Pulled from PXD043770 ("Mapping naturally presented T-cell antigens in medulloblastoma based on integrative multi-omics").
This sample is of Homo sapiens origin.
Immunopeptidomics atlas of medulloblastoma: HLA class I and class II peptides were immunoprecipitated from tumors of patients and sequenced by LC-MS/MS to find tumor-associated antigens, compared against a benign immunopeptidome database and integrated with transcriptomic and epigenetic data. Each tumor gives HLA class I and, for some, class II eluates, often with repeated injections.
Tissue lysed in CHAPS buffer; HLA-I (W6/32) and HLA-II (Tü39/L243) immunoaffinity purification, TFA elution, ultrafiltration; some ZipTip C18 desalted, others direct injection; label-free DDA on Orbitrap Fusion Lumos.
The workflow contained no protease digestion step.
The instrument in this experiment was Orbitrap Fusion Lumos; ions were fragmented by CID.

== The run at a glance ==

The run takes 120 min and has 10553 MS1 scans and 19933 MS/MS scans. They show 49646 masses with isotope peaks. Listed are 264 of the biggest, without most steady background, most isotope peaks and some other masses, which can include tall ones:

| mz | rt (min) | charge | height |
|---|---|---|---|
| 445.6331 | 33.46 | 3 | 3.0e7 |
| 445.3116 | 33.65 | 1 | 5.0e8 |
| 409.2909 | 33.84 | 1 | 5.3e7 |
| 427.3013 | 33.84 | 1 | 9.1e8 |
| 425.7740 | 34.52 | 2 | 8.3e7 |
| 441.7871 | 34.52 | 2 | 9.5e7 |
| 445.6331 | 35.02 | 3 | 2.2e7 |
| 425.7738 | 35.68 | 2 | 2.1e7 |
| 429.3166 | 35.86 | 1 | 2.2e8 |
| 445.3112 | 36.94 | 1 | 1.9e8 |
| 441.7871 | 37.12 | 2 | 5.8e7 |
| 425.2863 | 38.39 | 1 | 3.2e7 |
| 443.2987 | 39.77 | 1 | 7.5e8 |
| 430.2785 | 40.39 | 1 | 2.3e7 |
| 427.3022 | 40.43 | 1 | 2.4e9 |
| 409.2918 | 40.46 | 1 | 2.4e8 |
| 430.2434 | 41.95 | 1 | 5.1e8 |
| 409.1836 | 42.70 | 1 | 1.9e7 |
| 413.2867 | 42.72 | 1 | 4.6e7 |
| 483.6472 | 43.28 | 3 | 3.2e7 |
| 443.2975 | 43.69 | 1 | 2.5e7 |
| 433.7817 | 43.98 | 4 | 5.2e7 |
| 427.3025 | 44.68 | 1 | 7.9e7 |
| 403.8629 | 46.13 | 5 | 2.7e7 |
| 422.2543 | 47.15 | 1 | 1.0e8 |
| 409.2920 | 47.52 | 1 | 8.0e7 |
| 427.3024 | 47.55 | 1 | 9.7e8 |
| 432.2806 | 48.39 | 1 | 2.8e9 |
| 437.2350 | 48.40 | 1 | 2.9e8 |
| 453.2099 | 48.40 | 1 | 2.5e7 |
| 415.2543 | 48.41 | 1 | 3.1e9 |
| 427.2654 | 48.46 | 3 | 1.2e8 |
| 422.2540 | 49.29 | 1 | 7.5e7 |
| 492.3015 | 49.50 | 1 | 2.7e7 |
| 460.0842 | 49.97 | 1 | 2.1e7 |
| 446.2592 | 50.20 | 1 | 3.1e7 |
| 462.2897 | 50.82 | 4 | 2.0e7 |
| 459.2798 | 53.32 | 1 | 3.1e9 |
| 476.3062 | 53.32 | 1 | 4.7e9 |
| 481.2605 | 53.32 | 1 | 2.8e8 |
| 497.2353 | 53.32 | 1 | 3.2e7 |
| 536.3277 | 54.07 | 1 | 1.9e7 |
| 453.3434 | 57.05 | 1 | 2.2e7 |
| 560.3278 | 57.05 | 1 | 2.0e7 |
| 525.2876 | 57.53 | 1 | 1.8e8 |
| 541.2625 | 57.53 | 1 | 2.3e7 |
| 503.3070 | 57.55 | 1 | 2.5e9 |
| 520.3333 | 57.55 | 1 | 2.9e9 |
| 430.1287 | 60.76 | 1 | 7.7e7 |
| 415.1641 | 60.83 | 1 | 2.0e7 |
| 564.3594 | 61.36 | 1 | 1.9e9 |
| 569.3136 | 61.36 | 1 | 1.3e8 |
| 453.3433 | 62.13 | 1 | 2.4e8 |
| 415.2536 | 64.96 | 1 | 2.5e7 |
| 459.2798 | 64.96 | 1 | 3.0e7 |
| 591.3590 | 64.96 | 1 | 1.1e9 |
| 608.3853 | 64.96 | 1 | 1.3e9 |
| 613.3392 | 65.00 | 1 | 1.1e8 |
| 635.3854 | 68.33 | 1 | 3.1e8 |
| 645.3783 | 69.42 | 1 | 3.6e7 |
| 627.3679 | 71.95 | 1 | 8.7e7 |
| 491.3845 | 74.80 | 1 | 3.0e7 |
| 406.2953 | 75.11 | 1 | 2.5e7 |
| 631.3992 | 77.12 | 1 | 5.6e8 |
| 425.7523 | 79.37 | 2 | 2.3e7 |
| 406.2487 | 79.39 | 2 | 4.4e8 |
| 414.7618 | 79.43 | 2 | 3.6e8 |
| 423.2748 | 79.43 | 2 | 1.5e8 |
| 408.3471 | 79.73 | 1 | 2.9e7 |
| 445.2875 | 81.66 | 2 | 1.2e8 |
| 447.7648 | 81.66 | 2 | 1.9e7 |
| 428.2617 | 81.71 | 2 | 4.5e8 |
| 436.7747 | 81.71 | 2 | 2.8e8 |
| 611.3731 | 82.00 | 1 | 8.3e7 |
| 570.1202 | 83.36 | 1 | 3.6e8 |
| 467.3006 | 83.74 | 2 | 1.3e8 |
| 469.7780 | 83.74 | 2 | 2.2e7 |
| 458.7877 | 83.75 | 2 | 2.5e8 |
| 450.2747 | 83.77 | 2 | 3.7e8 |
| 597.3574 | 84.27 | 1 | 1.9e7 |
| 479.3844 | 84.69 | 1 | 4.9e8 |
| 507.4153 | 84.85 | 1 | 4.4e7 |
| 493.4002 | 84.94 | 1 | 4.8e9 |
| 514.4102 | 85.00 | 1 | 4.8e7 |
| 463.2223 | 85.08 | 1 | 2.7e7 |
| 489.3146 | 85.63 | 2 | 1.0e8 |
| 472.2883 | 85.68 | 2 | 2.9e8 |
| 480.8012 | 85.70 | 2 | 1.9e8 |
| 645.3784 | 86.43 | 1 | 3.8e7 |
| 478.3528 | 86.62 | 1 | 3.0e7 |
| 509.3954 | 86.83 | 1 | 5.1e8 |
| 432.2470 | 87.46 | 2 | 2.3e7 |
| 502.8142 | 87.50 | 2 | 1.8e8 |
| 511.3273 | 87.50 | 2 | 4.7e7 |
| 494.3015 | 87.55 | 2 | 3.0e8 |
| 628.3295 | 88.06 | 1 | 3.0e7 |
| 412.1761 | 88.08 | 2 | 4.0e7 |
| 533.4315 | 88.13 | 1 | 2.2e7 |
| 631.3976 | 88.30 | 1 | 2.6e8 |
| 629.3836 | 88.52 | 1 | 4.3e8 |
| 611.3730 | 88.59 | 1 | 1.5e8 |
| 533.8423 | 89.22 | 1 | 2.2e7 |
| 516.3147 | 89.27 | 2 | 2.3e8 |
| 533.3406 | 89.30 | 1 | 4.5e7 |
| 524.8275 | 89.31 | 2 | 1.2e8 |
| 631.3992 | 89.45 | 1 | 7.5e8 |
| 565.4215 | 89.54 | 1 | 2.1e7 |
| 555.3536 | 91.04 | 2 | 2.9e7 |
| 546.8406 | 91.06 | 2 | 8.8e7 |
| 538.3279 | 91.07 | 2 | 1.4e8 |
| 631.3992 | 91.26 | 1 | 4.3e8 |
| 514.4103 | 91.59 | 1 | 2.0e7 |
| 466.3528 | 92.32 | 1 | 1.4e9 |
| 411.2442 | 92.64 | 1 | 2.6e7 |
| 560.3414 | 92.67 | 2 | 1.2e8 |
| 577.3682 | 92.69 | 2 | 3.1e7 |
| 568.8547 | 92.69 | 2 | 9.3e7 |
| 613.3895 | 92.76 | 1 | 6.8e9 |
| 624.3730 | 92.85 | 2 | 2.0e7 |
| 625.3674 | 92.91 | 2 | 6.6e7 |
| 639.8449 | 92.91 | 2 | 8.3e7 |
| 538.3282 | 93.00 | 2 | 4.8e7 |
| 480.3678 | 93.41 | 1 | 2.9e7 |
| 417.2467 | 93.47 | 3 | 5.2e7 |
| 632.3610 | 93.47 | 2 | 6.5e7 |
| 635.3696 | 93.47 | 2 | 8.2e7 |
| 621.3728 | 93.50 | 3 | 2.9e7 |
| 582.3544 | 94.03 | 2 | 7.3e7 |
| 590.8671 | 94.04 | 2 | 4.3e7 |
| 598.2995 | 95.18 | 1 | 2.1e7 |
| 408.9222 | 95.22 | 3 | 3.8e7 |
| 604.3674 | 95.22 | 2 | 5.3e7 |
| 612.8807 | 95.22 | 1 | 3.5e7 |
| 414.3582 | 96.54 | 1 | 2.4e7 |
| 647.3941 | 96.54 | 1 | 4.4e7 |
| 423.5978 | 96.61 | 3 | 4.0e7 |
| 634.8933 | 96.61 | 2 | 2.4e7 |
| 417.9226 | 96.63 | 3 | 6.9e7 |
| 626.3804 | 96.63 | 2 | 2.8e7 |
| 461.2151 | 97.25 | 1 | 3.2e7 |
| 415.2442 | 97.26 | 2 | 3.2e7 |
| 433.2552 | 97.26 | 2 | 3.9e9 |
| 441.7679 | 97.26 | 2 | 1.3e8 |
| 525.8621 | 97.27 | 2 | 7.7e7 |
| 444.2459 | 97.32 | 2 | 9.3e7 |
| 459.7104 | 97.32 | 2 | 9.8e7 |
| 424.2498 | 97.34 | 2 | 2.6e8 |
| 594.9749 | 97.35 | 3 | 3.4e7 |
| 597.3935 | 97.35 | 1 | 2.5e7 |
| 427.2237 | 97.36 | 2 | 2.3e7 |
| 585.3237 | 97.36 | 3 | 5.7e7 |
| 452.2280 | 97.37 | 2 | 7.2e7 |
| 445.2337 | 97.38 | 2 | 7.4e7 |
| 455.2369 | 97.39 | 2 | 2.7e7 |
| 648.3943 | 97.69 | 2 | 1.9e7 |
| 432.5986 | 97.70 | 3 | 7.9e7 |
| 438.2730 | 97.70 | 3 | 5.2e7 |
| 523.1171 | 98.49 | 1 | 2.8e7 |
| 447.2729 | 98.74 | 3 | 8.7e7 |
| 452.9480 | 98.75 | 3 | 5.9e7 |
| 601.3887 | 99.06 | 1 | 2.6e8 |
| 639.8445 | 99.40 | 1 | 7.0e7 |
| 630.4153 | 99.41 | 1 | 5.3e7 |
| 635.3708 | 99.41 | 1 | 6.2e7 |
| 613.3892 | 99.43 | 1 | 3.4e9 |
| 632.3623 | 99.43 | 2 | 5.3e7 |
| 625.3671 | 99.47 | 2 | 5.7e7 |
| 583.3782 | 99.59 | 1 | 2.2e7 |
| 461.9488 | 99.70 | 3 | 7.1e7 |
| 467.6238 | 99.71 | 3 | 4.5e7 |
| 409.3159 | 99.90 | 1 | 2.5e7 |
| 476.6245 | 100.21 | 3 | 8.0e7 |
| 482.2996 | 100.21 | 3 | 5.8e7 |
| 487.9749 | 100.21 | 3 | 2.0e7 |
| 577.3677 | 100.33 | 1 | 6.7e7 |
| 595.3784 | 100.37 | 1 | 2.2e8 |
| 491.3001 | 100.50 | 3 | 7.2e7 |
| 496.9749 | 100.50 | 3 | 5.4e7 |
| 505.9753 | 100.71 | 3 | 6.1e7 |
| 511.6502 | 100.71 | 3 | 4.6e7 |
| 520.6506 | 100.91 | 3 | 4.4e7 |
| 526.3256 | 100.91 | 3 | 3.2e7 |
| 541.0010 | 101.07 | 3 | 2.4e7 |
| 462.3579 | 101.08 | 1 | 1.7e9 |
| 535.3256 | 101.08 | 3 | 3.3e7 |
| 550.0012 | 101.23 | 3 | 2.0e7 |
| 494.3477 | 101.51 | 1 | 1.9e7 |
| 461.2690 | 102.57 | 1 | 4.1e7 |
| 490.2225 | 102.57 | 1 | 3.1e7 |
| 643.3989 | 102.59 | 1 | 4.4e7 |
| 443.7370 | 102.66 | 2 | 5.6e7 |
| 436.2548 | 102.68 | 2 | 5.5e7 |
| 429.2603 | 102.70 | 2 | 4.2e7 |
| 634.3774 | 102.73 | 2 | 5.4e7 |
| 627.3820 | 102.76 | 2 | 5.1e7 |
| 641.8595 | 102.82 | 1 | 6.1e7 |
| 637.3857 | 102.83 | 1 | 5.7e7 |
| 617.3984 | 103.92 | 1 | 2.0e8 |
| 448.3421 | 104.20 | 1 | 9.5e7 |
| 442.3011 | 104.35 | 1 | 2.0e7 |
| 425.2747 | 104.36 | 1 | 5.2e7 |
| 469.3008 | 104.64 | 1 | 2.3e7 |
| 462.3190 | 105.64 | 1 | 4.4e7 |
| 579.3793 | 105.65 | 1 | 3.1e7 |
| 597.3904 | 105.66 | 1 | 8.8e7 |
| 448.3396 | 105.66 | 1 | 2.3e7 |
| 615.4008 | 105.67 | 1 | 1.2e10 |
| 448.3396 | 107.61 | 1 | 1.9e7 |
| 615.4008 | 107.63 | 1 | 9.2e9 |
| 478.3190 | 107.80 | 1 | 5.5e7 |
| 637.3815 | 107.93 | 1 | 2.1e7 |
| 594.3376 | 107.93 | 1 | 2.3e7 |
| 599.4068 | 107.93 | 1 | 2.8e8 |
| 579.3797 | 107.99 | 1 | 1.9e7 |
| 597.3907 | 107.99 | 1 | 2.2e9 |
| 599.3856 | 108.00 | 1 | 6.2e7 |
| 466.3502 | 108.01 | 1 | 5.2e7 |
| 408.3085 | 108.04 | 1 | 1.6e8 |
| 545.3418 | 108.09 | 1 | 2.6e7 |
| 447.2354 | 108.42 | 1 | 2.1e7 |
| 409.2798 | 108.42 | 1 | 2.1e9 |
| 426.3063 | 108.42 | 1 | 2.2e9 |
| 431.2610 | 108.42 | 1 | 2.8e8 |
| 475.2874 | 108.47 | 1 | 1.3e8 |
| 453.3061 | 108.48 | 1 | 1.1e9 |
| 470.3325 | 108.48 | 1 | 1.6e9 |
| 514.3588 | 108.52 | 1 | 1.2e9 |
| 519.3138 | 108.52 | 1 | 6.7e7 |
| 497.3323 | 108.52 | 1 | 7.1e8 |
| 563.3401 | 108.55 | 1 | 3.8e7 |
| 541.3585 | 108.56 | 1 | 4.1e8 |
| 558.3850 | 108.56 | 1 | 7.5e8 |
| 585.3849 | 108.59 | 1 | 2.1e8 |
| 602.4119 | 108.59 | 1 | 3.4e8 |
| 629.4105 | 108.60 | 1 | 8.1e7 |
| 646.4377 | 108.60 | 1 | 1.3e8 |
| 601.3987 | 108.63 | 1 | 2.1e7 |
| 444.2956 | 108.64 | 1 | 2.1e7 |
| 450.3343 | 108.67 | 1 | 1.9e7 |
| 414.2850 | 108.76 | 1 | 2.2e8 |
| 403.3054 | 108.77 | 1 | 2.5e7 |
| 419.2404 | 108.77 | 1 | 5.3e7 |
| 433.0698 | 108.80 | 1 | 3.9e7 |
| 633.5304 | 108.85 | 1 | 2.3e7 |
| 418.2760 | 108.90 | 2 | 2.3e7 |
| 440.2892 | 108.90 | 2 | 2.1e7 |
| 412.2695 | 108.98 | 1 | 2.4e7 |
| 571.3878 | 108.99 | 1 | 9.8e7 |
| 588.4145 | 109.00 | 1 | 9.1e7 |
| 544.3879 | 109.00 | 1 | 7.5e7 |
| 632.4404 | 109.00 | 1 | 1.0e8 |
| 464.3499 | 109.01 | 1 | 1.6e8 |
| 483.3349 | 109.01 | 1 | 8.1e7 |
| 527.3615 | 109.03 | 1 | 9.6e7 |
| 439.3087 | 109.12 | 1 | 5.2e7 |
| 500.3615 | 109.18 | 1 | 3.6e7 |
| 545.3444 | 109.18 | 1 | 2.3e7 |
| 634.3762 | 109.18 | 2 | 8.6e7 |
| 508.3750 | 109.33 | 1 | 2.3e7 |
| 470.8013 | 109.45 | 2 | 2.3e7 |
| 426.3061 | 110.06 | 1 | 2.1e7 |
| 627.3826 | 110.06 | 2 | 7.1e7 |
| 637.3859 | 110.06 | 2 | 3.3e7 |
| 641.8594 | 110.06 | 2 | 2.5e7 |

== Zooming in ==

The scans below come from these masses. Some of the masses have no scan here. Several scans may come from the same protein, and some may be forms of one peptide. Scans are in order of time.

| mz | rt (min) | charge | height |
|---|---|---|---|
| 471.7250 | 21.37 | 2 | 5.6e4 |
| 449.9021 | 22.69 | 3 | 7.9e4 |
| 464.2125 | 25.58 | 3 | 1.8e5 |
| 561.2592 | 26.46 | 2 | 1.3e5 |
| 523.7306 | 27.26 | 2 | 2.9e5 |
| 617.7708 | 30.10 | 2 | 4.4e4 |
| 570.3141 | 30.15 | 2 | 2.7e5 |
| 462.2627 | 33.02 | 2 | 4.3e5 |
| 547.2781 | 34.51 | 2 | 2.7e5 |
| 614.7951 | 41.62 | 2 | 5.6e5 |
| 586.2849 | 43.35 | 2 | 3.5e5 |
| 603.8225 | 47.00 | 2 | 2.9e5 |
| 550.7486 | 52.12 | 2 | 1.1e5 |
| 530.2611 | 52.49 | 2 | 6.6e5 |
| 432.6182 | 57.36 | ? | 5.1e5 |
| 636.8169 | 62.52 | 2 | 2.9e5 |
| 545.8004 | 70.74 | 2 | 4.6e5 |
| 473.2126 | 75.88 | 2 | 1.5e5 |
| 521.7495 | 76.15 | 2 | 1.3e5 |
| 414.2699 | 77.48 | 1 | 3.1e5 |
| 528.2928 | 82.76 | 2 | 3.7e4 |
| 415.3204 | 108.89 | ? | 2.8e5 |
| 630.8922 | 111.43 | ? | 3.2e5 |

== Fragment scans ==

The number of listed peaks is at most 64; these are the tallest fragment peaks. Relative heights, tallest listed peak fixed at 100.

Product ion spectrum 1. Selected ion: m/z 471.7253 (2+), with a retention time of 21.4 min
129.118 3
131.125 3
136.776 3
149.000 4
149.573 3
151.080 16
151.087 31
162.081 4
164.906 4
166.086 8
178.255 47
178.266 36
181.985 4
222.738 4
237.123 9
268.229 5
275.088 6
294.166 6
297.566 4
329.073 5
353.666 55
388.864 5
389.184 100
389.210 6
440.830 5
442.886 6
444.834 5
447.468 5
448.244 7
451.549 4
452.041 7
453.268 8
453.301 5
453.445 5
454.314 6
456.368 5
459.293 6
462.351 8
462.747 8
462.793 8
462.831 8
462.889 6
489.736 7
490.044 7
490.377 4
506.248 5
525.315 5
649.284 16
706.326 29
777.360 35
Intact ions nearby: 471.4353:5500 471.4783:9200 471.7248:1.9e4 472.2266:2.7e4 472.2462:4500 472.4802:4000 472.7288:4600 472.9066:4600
Best match: RHPDEAAF [0.98]
Source protein: Fibrinogen alpha chain (FGA, P02671)
Identified fragments: 166.086 (y1+), 237.123 (y2+), 294.166 (b2+), 353.666 (b6++), 389.184 (b7++), 506.248 (b4+), 649.284 (y6+), 706.326 (b6+), 777.360 (b7+)

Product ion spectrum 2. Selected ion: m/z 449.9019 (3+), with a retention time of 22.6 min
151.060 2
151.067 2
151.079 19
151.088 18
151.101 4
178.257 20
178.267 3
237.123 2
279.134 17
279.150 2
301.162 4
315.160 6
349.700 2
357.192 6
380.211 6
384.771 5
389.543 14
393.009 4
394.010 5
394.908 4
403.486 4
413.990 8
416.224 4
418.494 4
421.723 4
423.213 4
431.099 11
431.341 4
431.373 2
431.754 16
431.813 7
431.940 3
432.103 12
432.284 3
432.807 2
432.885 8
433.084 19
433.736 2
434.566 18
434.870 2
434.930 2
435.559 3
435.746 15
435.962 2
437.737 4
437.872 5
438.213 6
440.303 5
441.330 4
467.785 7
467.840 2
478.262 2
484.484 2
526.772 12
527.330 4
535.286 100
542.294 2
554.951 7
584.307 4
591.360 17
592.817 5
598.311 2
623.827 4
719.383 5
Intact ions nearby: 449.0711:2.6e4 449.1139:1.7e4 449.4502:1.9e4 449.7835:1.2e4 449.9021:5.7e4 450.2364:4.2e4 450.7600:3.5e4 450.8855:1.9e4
Best match: TYRAHGRINPY [0.99]
Source protein: Large ribosomal subunit protein uL22 (RPL17, P18621)
Identified fragments: 237.123 (a2+), 279.134 (y2+), 315.160 (b5++), 421.723 (b7++), 478.262 (b8++), 526.772 (b9-NH3++), 535.286 (b9++), 542.294 (y9++), 623.827 (y10++), 719.383 (y6+)

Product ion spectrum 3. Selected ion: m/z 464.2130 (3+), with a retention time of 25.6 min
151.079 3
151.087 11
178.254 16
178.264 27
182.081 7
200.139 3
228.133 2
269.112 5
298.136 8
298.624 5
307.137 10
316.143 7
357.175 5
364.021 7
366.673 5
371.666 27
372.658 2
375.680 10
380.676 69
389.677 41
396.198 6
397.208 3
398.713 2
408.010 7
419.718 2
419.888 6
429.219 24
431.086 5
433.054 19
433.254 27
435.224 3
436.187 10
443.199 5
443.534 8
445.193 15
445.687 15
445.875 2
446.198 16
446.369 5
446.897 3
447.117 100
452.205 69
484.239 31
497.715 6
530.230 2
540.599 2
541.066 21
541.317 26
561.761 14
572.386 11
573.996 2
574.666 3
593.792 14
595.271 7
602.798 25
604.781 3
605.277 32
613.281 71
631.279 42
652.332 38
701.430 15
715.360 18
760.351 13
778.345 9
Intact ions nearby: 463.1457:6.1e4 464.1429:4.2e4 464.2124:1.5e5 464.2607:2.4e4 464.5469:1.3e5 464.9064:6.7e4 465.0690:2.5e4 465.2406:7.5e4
Best match: NRGDSTFESKSY [0.99]
Source protein: Fibrinogen alpha chain (FGA, P02671)
Identified fragments: 182.081 (y1+), 269.112 (y2+), 298.136 (y5-H2O++), 307.137 (b6-H2O++), 316.143 (b6++), 380.676 (y6++), 389.677 (b7++), 397.208 (y3+), 443.199 (b4+), 445.193 (b8-H2O++), 445.687 (b8-NH3++), 484.239 (y4+), 497.715 (b9++), 530.230 (b5+), 561.761 (b10++), 595.271 (y5-H2O+), 605.277 (b11++), 613.281 (y5+), 631.279 (b6+), 760.351 (y6+), 778.345 (b7+)

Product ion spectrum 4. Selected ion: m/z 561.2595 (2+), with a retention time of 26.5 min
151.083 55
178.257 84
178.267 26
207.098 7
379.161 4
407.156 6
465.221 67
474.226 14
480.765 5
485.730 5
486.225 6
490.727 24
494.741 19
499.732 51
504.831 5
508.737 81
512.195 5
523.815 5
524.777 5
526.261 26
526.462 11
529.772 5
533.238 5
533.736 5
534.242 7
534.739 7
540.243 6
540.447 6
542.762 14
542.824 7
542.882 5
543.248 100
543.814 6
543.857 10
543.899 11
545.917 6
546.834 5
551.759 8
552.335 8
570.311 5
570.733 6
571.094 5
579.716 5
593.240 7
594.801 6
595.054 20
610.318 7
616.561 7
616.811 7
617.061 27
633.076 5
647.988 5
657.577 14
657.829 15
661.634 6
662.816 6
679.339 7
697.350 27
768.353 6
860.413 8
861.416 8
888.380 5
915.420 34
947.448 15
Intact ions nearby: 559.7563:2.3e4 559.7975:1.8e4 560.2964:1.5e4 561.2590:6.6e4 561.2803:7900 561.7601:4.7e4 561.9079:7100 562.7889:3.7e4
Best match: SSSYSKQFTS [0.99]
Source protein: Fibrinogen alpha chain (FGA, P02671)
Identified fragments: 207.098 (y2+), 407.156 (b4-H2O+), 465.221 (y8-H2O++), 474.226 (y8++), 499.732 (b9-H2O++), 508.737 (b9++), 512.195 (b5+), 610.318 (y5+), 679.339 (y6-H2O+), 697.350 (y6+), 768.353 (b7+), 860.413 (y7+), 861.416 (y7+ 13C), 915.420 (b8+), 947.448 (y8+)

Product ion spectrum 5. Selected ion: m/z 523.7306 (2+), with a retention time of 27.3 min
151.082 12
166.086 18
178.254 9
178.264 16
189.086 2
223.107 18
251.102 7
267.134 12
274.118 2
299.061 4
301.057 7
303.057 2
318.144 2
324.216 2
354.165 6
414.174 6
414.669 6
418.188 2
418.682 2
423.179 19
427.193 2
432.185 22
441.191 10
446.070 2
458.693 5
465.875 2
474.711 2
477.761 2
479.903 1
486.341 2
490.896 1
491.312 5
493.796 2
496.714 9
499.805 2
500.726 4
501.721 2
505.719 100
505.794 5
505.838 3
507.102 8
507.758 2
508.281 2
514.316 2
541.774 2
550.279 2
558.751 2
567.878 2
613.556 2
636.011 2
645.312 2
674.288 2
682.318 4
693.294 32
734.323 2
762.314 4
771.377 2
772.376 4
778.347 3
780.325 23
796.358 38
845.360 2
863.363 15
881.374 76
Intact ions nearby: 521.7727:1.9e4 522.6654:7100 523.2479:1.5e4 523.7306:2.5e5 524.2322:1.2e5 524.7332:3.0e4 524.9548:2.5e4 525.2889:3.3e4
Best match: SYNRGDSTF [0.99]
Source protein: Fibrinogen alpha chain (FGA, P02671)
Identified fragments: 166.086 (y1+), 189.086 (int. ST), 223.107 (a2+), 251.102 (b2+), 267.134 (y2+), 354.165 (y3+), 432.185 (b8-H2O++), 441.191 (b8++), 682.318 (y6+), 693.294 (b6+), 762.314 (b7-H2O+), 778.347 (y7-H2O+), 780.325 (b7+), 796.358 (y7+), 863.363 (b8-H2O+), 881.374 (b8+)

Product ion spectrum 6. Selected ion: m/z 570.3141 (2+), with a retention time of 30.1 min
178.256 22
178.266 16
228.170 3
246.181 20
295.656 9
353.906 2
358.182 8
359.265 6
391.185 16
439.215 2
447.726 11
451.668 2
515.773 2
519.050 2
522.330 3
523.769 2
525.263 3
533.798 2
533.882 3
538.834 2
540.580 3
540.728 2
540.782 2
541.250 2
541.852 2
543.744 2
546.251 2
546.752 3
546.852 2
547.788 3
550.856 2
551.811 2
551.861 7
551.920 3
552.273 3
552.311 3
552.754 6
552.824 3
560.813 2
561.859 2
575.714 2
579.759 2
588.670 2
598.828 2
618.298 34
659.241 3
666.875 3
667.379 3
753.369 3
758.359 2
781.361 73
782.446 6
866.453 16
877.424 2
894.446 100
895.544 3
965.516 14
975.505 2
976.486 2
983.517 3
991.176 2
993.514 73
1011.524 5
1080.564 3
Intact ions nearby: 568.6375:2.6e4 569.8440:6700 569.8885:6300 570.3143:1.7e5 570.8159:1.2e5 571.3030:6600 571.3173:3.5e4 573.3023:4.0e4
Best match: RSNPYYIVK [0.99]
Source protein: Structural maintenance of chromosomes protein 3 (SMC3, Q9UQE7)
Identified fragments: 228.170 (y2-H2O+), 246.181 (y2+), 358.182 (b3+), 359.265 (y3+), 391.185 (b6++), 439.215 (b7-NH3++), 447.726 (b7++), 522.330 (y4+), 618.298 (b5+), 753.369 (a6+), 781.361 (b6+), 782.446 (y6+), 866.453 (a7+), 877.424 (b7-NH3+), 894.446 (b7+), 965.516 (y8-H2O+), 975.505 (b8-H2O+), 976.486 (b8-NH3+), 983.517 (y8+), 993.514 (b8+)

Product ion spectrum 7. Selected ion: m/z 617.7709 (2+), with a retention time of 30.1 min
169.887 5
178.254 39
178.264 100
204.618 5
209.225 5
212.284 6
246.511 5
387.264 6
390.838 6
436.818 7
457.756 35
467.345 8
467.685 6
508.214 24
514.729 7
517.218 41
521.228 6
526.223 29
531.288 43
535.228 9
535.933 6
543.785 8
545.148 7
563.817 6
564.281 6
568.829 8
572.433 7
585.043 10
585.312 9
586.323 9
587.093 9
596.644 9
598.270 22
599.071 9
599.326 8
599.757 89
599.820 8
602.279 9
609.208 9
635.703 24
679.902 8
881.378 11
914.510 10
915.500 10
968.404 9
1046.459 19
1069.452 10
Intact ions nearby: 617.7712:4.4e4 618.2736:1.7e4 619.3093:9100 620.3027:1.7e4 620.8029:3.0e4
Relative to scan 5, this peptide measures about 188.08 Da heavier. Shifted by that mass, divided by the ion's charge: scan 5's b6+ to 881.378 (b8+ here), b7+ to 968.404 (b9+ here), b8+ to 1069.452 (b10+ here), b8++ to 535.228 (b10++ here).
Best match: STSYNRGDSTF [0.99]
Source protein: Fibrinogen alpha chain (FGA, P02671)
Identified fragments: 508.214 (y5-H2O+), 514.729 (y9-H2O++), 526.223 (y5+), 535.228 (b10++), 881.378 (b8+), 968.404 (b9+), 1046.459 (y9+), 1069.452 (b10+)

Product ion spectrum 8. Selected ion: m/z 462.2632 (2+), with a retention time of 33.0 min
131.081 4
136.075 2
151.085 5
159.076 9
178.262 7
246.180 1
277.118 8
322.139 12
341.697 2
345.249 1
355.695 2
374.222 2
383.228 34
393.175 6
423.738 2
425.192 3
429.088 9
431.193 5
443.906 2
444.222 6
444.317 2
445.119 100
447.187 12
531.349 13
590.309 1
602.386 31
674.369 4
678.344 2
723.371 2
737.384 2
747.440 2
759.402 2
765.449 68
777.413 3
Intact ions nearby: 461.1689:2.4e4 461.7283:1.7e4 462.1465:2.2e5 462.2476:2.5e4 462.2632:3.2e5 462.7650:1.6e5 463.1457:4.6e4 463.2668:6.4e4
Best match: SAYASVVVK [0.99]
Source protein: Myomesin-1 (MYOM1, P52179)
Identified fragments: 131.081 (a2+), 136.075 (immonium Y), 159.076 (b2+), 246.180 (y2+), 322.139 (b3+), 345.249 (y3+), 374.222 (y7-H2O++), 383.228 (y7++), 393.175 (b4+), 444.317 (y4+), 531.349 (y5+), 602.386 (y6+), 678.344 (b7+), 747.440 (y7-H2O+), 759.402 (b8-H2O+), 765.449 (y7+), 777.413 (b8+)

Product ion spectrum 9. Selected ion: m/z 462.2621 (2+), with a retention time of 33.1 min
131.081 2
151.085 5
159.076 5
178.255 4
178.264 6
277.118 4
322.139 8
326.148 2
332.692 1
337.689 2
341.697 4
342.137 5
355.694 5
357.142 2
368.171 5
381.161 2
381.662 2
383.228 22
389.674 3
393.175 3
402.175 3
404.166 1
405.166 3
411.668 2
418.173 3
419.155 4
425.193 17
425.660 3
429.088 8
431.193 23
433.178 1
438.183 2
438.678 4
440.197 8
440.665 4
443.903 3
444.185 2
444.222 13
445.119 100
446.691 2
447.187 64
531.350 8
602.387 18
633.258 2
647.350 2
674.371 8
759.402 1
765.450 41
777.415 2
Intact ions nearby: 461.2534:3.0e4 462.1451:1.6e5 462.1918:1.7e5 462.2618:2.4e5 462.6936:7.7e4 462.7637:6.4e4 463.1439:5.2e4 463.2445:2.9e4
The same precursor as scan 8 and at about the same time. The peaks in common include scan 8's b2+, b3+, b4+, b8+, y5+, y6+, y7+ and y7++.
Best match: SAYASVVVK [0.99]
Source protein: Myomesin-1 (MYOM1, P52179)
Identified fragments: 131.081 (a2+), 159.076 (b2+), 322.139 (b3+), 383.228 (y7++), 393.175 (b4+), 531.350 (y5+), 602.387 (y6+), 759.402 (b8-H2O+), 765.450 (y7+), 777.415 (b8+)

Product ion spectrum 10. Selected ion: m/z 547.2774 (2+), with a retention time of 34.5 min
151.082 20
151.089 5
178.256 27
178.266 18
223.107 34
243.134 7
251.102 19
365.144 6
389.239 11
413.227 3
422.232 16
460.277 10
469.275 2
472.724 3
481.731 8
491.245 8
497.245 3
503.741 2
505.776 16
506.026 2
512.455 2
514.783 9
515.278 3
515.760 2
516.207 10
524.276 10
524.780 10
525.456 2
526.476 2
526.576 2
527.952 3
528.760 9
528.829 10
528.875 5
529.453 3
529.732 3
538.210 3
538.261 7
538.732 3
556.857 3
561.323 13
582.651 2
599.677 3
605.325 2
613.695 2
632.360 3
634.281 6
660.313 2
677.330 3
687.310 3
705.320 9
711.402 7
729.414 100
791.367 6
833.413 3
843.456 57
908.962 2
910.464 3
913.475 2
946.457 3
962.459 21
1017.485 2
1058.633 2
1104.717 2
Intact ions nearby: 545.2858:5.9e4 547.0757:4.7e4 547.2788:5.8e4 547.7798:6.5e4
Best match: SYNPATAKEI [0.99]
Source protein: Carbonic anhydrase 1 (CA1, P00915)
Identified fragments: 223.107 (a2+), 243.134 (y2-H2O+), 251.102 (b2+), 365.144 (b3+), 389.239 (y3+), 413.227 (y8-H2O++), 422.232 (y8++), 460.277 (y4+), 469.275 (int. PATAK), 472.724 (b9-H2O++), 481.731 (b9++), 516.207 (b5-NH3+), 561.323 (y5+), 632.360 (y6+), 634.281 (b6+), 687.310 (b7-H2O+), 705.320 (b7+), 711.402 (y7-H2O+), 729.414 (y7+), 833.413 (b8+), 843.456 (y8+), 962.459 (b9+)

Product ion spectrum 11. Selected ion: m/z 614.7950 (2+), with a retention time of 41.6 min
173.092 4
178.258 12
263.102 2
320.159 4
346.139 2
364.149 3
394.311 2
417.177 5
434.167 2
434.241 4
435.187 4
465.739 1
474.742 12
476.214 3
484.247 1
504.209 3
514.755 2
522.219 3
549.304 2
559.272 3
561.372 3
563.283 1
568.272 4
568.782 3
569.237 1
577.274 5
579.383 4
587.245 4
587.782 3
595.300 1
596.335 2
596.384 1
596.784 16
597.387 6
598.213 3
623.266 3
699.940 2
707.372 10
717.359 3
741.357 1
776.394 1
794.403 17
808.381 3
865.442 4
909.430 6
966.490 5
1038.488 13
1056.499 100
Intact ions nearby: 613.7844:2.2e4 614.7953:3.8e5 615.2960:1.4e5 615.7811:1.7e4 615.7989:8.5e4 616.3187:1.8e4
Best match: FDTASTGKTFPG [0.99]
Source protein: Fibrinogen alpha chain (FGA, P02671)
Identified fragments: 173.092 (y2+), 263.102 (b2+), 320.159 (y3+), 346.139 (b3-H2O+), 364.149 (b3+), 417.177 (b4-H2O+), 434.241 (int. GKTF), 435.187 (b4+), 474.742 (y10-H2O++), 504.209 (b5-H2O+), 522.219 (b5+), 549.304 (y5+), 568.272 (b11-H2O++), 577.274 (b11++), 623.266 (b6+), 707.372 (y7+), 776.394 (y8-H2O+), 794.403 (y8+), 808.381 (b8+), 865.442 (y9+), 909.430 (b9+), 966.490 (y10+), 1038.488 (b10-H2O+), 1056.499 (b10+)

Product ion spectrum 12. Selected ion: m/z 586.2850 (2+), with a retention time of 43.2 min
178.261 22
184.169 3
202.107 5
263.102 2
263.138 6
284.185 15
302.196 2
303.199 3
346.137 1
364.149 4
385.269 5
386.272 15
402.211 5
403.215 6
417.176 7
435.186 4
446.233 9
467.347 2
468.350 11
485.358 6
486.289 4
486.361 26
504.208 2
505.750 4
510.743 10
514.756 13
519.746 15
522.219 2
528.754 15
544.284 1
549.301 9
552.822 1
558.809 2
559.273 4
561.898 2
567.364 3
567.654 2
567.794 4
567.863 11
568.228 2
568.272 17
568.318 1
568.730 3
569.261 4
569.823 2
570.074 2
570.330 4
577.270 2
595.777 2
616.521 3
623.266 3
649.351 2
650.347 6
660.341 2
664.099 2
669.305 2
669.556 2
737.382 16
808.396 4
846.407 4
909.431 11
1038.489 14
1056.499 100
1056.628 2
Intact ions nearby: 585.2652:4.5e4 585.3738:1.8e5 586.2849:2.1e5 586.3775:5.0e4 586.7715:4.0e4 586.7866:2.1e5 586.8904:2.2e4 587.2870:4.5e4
Compared with scan 11, this peptide measures about 57.02 Da lighter. The peaks in common include that scan's b2+, b3+, b4+, b5+, b6+, b9+ and b10+. Moved by the same mass: that scan's y3+ to 263.138 (y2+ here), y7+ to 650.347 (y6+ here), y8+ to 737.382 (y7+ here).
Best match: FDTASTGKTFP [0.99]
Source protein: Fibrinogen alpha chain (FGA, P02671)
Identified fragments: 263.102 (b2+), 263.138 (y2+), 346.137 (b3-H2O+), 364.149 (b3+), 417.176 (b4-H2O+), 435.186 (b4+), 446.233 (y9-H2O++), 504.208 (b5-H2O+), 519.746 (b10-H2O++), 522.219 (b5+), 528.754 (b10++), 549.301 (y5+), 623.266 (b6+), 650.347 (y6+), 737.382 (y7+), 909.431 (b9+), 1038.489 (b10-H2O+), 1056.499 (b10+)

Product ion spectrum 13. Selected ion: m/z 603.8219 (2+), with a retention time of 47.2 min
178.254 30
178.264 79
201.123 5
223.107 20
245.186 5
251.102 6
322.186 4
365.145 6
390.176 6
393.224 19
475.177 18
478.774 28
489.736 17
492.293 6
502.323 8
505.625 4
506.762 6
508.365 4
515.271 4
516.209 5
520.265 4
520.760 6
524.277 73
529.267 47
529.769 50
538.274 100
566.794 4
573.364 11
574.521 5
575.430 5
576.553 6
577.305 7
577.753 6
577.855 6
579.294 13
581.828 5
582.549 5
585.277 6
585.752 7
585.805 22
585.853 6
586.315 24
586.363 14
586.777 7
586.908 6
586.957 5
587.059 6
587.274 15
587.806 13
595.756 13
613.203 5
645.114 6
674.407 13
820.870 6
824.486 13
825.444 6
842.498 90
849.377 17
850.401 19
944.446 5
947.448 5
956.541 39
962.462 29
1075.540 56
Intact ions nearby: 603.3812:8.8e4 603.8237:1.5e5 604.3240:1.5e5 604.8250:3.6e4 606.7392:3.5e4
Relative to scan 10, the neutral mass is about 113.09 Da heavier. The peaks in common include that scan's b2+, b3+ and b9+. Moved by the same mass, divided by the ion's charge: that scan's b9++ to 538.274 (b10++ here), y3+ to 502.323 (y4+ here), y4+ to 573.364 (y5+ here), y5+ to 674.407 (y6+ here), y7+ to 842.498 (y8+ here).
Best match: SYNPATAKEII [0.99]
Source protein: Carbonic anhydrase 1 (CA1, P00915)
Identified fragments: 223.107 (a2+), 245.186 (y2+), 251.102 (b2+), 365.145 (b3+), 478.774 (y9++), 502.323 (y4+), 516.209 (b5-NH3+), 529.267 (b10-H2O++), 529.769 (b10-H2O++ 13C), 538.274 (b10++), 573.364 (y5+), 674.407 (y6+), 824.486 (y8-H2O+), 842.498 (y8+), 944.446 (b9-H2O+), 956.541 (y9+), 962.462 (b9+), 1075.540 (b10+)

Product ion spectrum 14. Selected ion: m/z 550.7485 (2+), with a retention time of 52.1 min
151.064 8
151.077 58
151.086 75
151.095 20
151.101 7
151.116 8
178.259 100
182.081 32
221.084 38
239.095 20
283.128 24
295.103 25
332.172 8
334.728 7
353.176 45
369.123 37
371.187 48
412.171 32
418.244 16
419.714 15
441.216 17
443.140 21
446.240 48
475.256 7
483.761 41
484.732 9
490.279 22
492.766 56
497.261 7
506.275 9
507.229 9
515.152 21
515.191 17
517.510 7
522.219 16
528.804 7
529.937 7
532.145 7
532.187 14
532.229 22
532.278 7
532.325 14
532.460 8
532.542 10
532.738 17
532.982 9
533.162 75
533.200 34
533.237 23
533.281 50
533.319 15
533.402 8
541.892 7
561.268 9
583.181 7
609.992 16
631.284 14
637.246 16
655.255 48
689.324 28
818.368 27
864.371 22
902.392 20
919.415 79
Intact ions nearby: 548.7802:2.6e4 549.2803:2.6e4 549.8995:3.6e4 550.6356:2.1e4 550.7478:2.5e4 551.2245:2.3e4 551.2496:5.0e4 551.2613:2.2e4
Best match: FANIDQETY [0.99]
Source protein: Protein-tyrosine kinase 2-beta (PTK2B, Q14289)
Identified fragments: 182.081 (y1+), 283.128 (y2+), 412.171 (y3+), 418.244 (a4+), 446.240 (b4+), 522.219 (y4-H2O+), 561.268 (b5+), 637.246 (y5-H2O+), 655.255 (y5+), 689.324 (b6+), 818.368 (b7+), 864.371 (y7-H2O+), 902.392 (b8-NH3+), 919.415 (b8+)

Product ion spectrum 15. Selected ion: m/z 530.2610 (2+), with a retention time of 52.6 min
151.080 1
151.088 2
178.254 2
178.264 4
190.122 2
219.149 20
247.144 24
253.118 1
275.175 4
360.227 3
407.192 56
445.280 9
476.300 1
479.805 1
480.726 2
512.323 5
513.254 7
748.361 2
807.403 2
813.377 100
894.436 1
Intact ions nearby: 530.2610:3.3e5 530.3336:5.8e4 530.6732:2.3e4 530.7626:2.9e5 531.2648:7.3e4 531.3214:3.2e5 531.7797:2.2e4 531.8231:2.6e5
Best match: VFPDKGYSF [0.99]
Source protein: Cytotoxic granule associated RNA binding protein TIA1 (TIA1, P31483)
Identified fragments: 219.149 (a2+), 247.144 (b2+), 253.118 (y2+), 407.192 (y7++), 480.726 (y8++), 807.403 (b7+), 813.377 (y7+), 894.436 (b8+)

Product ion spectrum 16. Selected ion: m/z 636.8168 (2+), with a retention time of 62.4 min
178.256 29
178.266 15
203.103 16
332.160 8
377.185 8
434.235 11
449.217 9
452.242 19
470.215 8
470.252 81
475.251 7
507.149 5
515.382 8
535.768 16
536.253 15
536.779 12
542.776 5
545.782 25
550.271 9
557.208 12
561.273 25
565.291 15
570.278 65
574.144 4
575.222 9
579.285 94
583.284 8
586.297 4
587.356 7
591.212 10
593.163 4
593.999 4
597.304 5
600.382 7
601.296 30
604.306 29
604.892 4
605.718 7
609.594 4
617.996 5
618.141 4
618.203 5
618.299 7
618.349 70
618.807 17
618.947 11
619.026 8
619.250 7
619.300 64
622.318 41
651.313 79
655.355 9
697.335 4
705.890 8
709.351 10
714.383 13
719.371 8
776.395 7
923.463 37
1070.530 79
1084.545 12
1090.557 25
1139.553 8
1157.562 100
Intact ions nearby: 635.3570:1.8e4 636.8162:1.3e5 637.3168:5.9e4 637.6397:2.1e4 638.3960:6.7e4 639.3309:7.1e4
Best match: STGKTFPGFFSP [0.99]
Source protein: Fibrinogen alpha chain (FGA, P02671)
Identified fragments: 203.103 (y2+), 332.160 (y3-H2O+), 449.217 (int. FPGF), 475.251 (b5+), 535.768 (b10++), 536.253 (y5-H2O+), 542.776 (y10++), 570.278 (b11-H2O++), 579.285 (b11++), 604.306 (b6-H2O+), 622.318 (b6+), 651.313 (y6+), 719.371 (b7+), 776.395 (b8+), 923.463 (b9+), 1070.530 (b10+), 1084.545 (y10+), 1139.553 (b11-H2O+), 1157.562 (b11+)

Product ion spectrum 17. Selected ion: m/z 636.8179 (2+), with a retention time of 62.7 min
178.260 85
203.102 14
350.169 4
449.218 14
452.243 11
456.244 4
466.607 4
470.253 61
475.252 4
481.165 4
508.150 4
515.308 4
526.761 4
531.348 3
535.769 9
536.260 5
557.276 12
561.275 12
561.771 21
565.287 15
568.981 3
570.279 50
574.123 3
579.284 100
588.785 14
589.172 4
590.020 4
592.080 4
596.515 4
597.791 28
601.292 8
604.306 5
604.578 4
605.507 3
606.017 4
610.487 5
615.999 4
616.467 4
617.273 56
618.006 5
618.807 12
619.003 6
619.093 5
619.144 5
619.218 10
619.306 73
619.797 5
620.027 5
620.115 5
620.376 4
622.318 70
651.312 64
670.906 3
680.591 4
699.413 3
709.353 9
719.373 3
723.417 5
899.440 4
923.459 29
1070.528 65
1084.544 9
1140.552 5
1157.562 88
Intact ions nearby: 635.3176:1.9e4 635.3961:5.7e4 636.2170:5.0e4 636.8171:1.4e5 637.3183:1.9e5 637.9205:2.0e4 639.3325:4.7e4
The same precursor as scan 16 and at about the same time. Recurring here: scan 16's b9+, b10+, b10++, b11+, b11++, y2+, y6+ and y10+.
Best match: STGKTFPGFFSP [0.99]
Source protein: Fibrinogen alpha chain (FGA, P02671)
Identified fragments: 203.102 (y2+), 350.169 (y3+), 449.218 (int. FPGF), 475.252 (b5+), 526.761 (b10-H2O++), 535.769 (b10++), 570.279 (b11-H2O++), 579.284 (b11++), 604.306 (b6-H2O+), 622.318 (b6+), 651.312 (y6+), 719.373 (b7+), 923.459 (b9+), 1070.528 (b10+), 1084.544 (y10+), 1157.562 (b11+)

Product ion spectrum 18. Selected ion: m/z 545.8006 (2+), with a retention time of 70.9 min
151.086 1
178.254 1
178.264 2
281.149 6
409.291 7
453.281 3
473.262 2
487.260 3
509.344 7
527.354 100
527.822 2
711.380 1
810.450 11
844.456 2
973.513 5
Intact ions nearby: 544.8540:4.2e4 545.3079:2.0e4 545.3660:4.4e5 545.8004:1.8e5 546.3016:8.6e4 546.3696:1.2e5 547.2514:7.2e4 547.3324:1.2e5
Best match: VFDIHVVYV [0.99]
Source protein: Receptor-type tyrosine-protein phosphatase eta (PTPRJ, Q12913)
Identified fragments: 281.149 (y2+), 487.260 (b8++), 711.380 (b6+), 810.450 (b7+), 844.456 (y7+), 973.513 (b8+)

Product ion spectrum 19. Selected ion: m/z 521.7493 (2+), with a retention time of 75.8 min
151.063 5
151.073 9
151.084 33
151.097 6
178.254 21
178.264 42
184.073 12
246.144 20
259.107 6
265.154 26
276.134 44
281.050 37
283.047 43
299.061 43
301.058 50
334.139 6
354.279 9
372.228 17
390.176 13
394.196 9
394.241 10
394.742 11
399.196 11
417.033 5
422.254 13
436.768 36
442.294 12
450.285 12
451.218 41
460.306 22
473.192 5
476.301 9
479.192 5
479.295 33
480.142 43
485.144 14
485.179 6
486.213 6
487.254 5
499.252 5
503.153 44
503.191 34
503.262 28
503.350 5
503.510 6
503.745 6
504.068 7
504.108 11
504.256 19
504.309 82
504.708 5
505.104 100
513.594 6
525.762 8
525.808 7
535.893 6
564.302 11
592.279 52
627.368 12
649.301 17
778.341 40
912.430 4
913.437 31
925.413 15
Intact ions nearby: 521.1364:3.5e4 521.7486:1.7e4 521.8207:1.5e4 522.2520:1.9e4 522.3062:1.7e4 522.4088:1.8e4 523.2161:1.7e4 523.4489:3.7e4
Best match: FSPM[Oxidation]LGEFV [0.99]
Source protein: Fibrinogen alpha chain (FGA, P02671)
Identified fragments: 265.154 (y2+), 394.196 (y3+), 451.218 (y4+), 479.192 (b4+), 564.302 (y5+), 592.279 (b5+), 649.301 (b6+), 778.341 (b7+), 925.413 (b8+)

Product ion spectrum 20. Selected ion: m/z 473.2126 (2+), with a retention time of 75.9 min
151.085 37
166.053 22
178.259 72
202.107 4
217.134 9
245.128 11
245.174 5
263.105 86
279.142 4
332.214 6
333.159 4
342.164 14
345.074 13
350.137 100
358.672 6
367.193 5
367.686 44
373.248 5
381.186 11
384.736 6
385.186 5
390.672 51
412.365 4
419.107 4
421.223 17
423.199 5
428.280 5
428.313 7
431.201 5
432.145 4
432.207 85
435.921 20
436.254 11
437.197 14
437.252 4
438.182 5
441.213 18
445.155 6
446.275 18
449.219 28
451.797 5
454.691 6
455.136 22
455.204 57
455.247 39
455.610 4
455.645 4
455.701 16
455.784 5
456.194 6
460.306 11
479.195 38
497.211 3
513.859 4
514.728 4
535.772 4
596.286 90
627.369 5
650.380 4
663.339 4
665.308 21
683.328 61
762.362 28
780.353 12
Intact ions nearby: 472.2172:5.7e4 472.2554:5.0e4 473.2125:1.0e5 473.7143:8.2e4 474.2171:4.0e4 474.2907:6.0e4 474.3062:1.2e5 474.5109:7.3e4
Best match: FPGFFSPM[Oxidation] [0.98]
Source protein: Fibrinogen alpha chain (FGA, P02671)
Identified fragments: 166.053 (y1+), 217.134 (a2+), 245.128 (b2+), 263.105 (y2+), 350.137 (y3+), 421.223 (a4+), 441.213 (prec-CH4SO++), 449.219 (b4+), 479.195 (y4-H2O+), 497.211 (y4+), 596.286 (b5+), 665.308 (b6-H2O+), 762.362 (b7-H2O+)

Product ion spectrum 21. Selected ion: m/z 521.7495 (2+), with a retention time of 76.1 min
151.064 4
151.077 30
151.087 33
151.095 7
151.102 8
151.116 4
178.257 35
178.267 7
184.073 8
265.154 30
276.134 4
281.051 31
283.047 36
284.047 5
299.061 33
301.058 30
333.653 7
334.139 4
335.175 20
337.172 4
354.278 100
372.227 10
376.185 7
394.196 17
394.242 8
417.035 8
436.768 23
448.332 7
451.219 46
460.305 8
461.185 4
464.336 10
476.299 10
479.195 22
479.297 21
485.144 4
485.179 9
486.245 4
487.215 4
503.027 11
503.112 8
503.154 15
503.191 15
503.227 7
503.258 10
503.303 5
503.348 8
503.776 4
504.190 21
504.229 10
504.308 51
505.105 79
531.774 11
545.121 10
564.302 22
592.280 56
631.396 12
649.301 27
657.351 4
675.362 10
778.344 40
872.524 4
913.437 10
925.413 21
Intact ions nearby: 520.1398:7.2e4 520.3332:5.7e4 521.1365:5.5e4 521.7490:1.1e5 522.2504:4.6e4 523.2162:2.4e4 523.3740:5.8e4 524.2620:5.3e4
Same precursor as scan 19 and at about the same time. Shared peaks include that scan's b5+, b6+, b7+, b8+, y2+, y3+, y4+ and y5+.
Best match: FSPM[Oxidation]LGEFV [0.99]
Source protein: Fibrinogen alpha chain (FGA, P02671)
Identified fragments: 265.154 (y2+), 334.139 (int. GEF), 376.185 (y3-H2O+), 394.196 (y3+), 451.219 (y4+), 461.185 (b4-H2O+), 479.195 (b4+), 564.302 (y5+), 592.280 (b5+), 649.301 (b6+), 778.344 (b7+), 925.413 (b8+)

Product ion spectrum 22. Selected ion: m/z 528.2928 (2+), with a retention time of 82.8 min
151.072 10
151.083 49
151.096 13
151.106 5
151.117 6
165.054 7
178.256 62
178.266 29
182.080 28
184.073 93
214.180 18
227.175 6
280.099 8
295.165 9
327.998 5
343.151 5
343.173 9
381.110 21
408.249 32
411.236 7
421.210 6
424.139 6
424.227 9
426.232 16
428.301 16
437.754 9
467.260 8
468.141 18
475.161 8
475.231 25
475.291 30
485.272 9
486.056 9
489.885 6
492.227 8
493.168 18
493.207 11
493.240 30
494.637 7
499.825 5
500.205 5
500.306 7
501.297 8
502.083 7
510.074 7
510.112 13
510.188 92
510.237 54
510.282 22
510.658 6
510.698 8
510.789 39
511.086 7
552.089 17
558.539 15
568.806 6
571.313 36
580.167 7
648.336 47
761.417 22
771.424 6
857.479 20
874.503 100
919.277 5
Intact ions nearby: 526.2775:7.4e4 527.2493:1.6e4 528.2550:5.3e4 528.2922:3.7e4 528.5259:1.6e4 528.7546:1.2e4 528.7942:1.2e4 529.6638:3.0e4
Best match: NAVSLYLLY [0.99]
Source protein: Phosphorylase b kinase regulatory subunit beta (PHKB, Q93100)
Identified fragments: 182.080 (y1+), 295.165 (y2+), 408.249 (y3+), 467.260 (b5-H2O+), 485.272 (b5+), 571.313 (y4+), 648.336 (b6+), 761.417 (b7+), 771.424 (y6+), 857.479 (b8-NH3+), 874.503 (b8+)

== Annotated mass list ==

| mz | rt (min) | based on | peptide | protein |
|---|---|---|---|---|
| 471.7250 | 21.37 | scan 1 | RHPDEAAF | FGA |
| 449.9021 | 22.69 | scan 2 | TYRAHGRINPY | RPL17 |
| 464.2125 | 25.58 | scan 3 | NRGDSTFESKSY | FGA |
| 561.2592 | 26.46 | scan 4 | SSSYSKQFTS | FGA |
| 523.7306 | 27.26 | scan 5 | SYNRGDSTF | FGA |
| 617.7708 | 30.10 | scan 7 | STSYNRGDSTF | FGA |
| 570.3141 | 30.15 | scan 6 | RSNPYYIVK | SMC3 |
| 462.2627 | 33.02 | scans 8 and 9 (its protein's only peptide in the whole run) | SAYASVVVK | MYOM1 (rests on one peptide) |
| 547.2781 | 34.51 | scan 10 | SYNPATAKEI | CA1 |
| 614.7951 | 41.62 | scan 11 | FDTASTGKTFPG | FGA |
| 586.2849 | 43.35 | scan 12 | FDTASTGKTFP | FGA |
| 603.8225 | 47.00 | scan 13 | SYNPATAKEII | CA1 |
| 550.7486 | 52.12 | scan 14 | FANIDQETY | PTK2B |
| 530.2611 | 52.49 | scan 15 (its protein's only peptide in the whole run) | VFPDKGYSF | TIA1 (rests on one peptide) |
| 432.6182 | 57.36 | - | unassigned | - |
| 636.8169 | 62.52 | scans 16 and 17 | STGKTFPGFFSP | FGA |
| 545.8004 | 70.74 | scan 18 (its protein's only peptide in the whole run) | VFDIHVVYV | PTPRJ (rests on one peptide) |
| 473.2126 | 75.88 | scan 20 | FPGFFSPM[Oxidation] | FGA |
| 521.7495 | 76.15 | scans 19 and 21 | FSPM[Oxidation]LGEFV | FGA |
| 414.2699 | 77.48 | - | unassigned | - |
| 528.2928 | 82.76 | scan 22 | NAVSLYLLY | PHKB |
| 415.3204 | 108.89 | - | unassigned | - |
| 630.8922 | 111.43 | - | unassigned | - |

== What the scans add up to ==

- Scans 1, 3, 4, 5, 7, 11, 12, 16, 17, 19, 20 and 21: 10 peptides of Fibrinogen alpha chain (FGA, P02671). These scans cover residues 512-541 and 576-601 of its 866 residues.
- Scans 10 and 13: 2 peptides of Carbonic anhydrase 1 (CA1, P00915). These scans cover residues 51-61 of its 261 residues.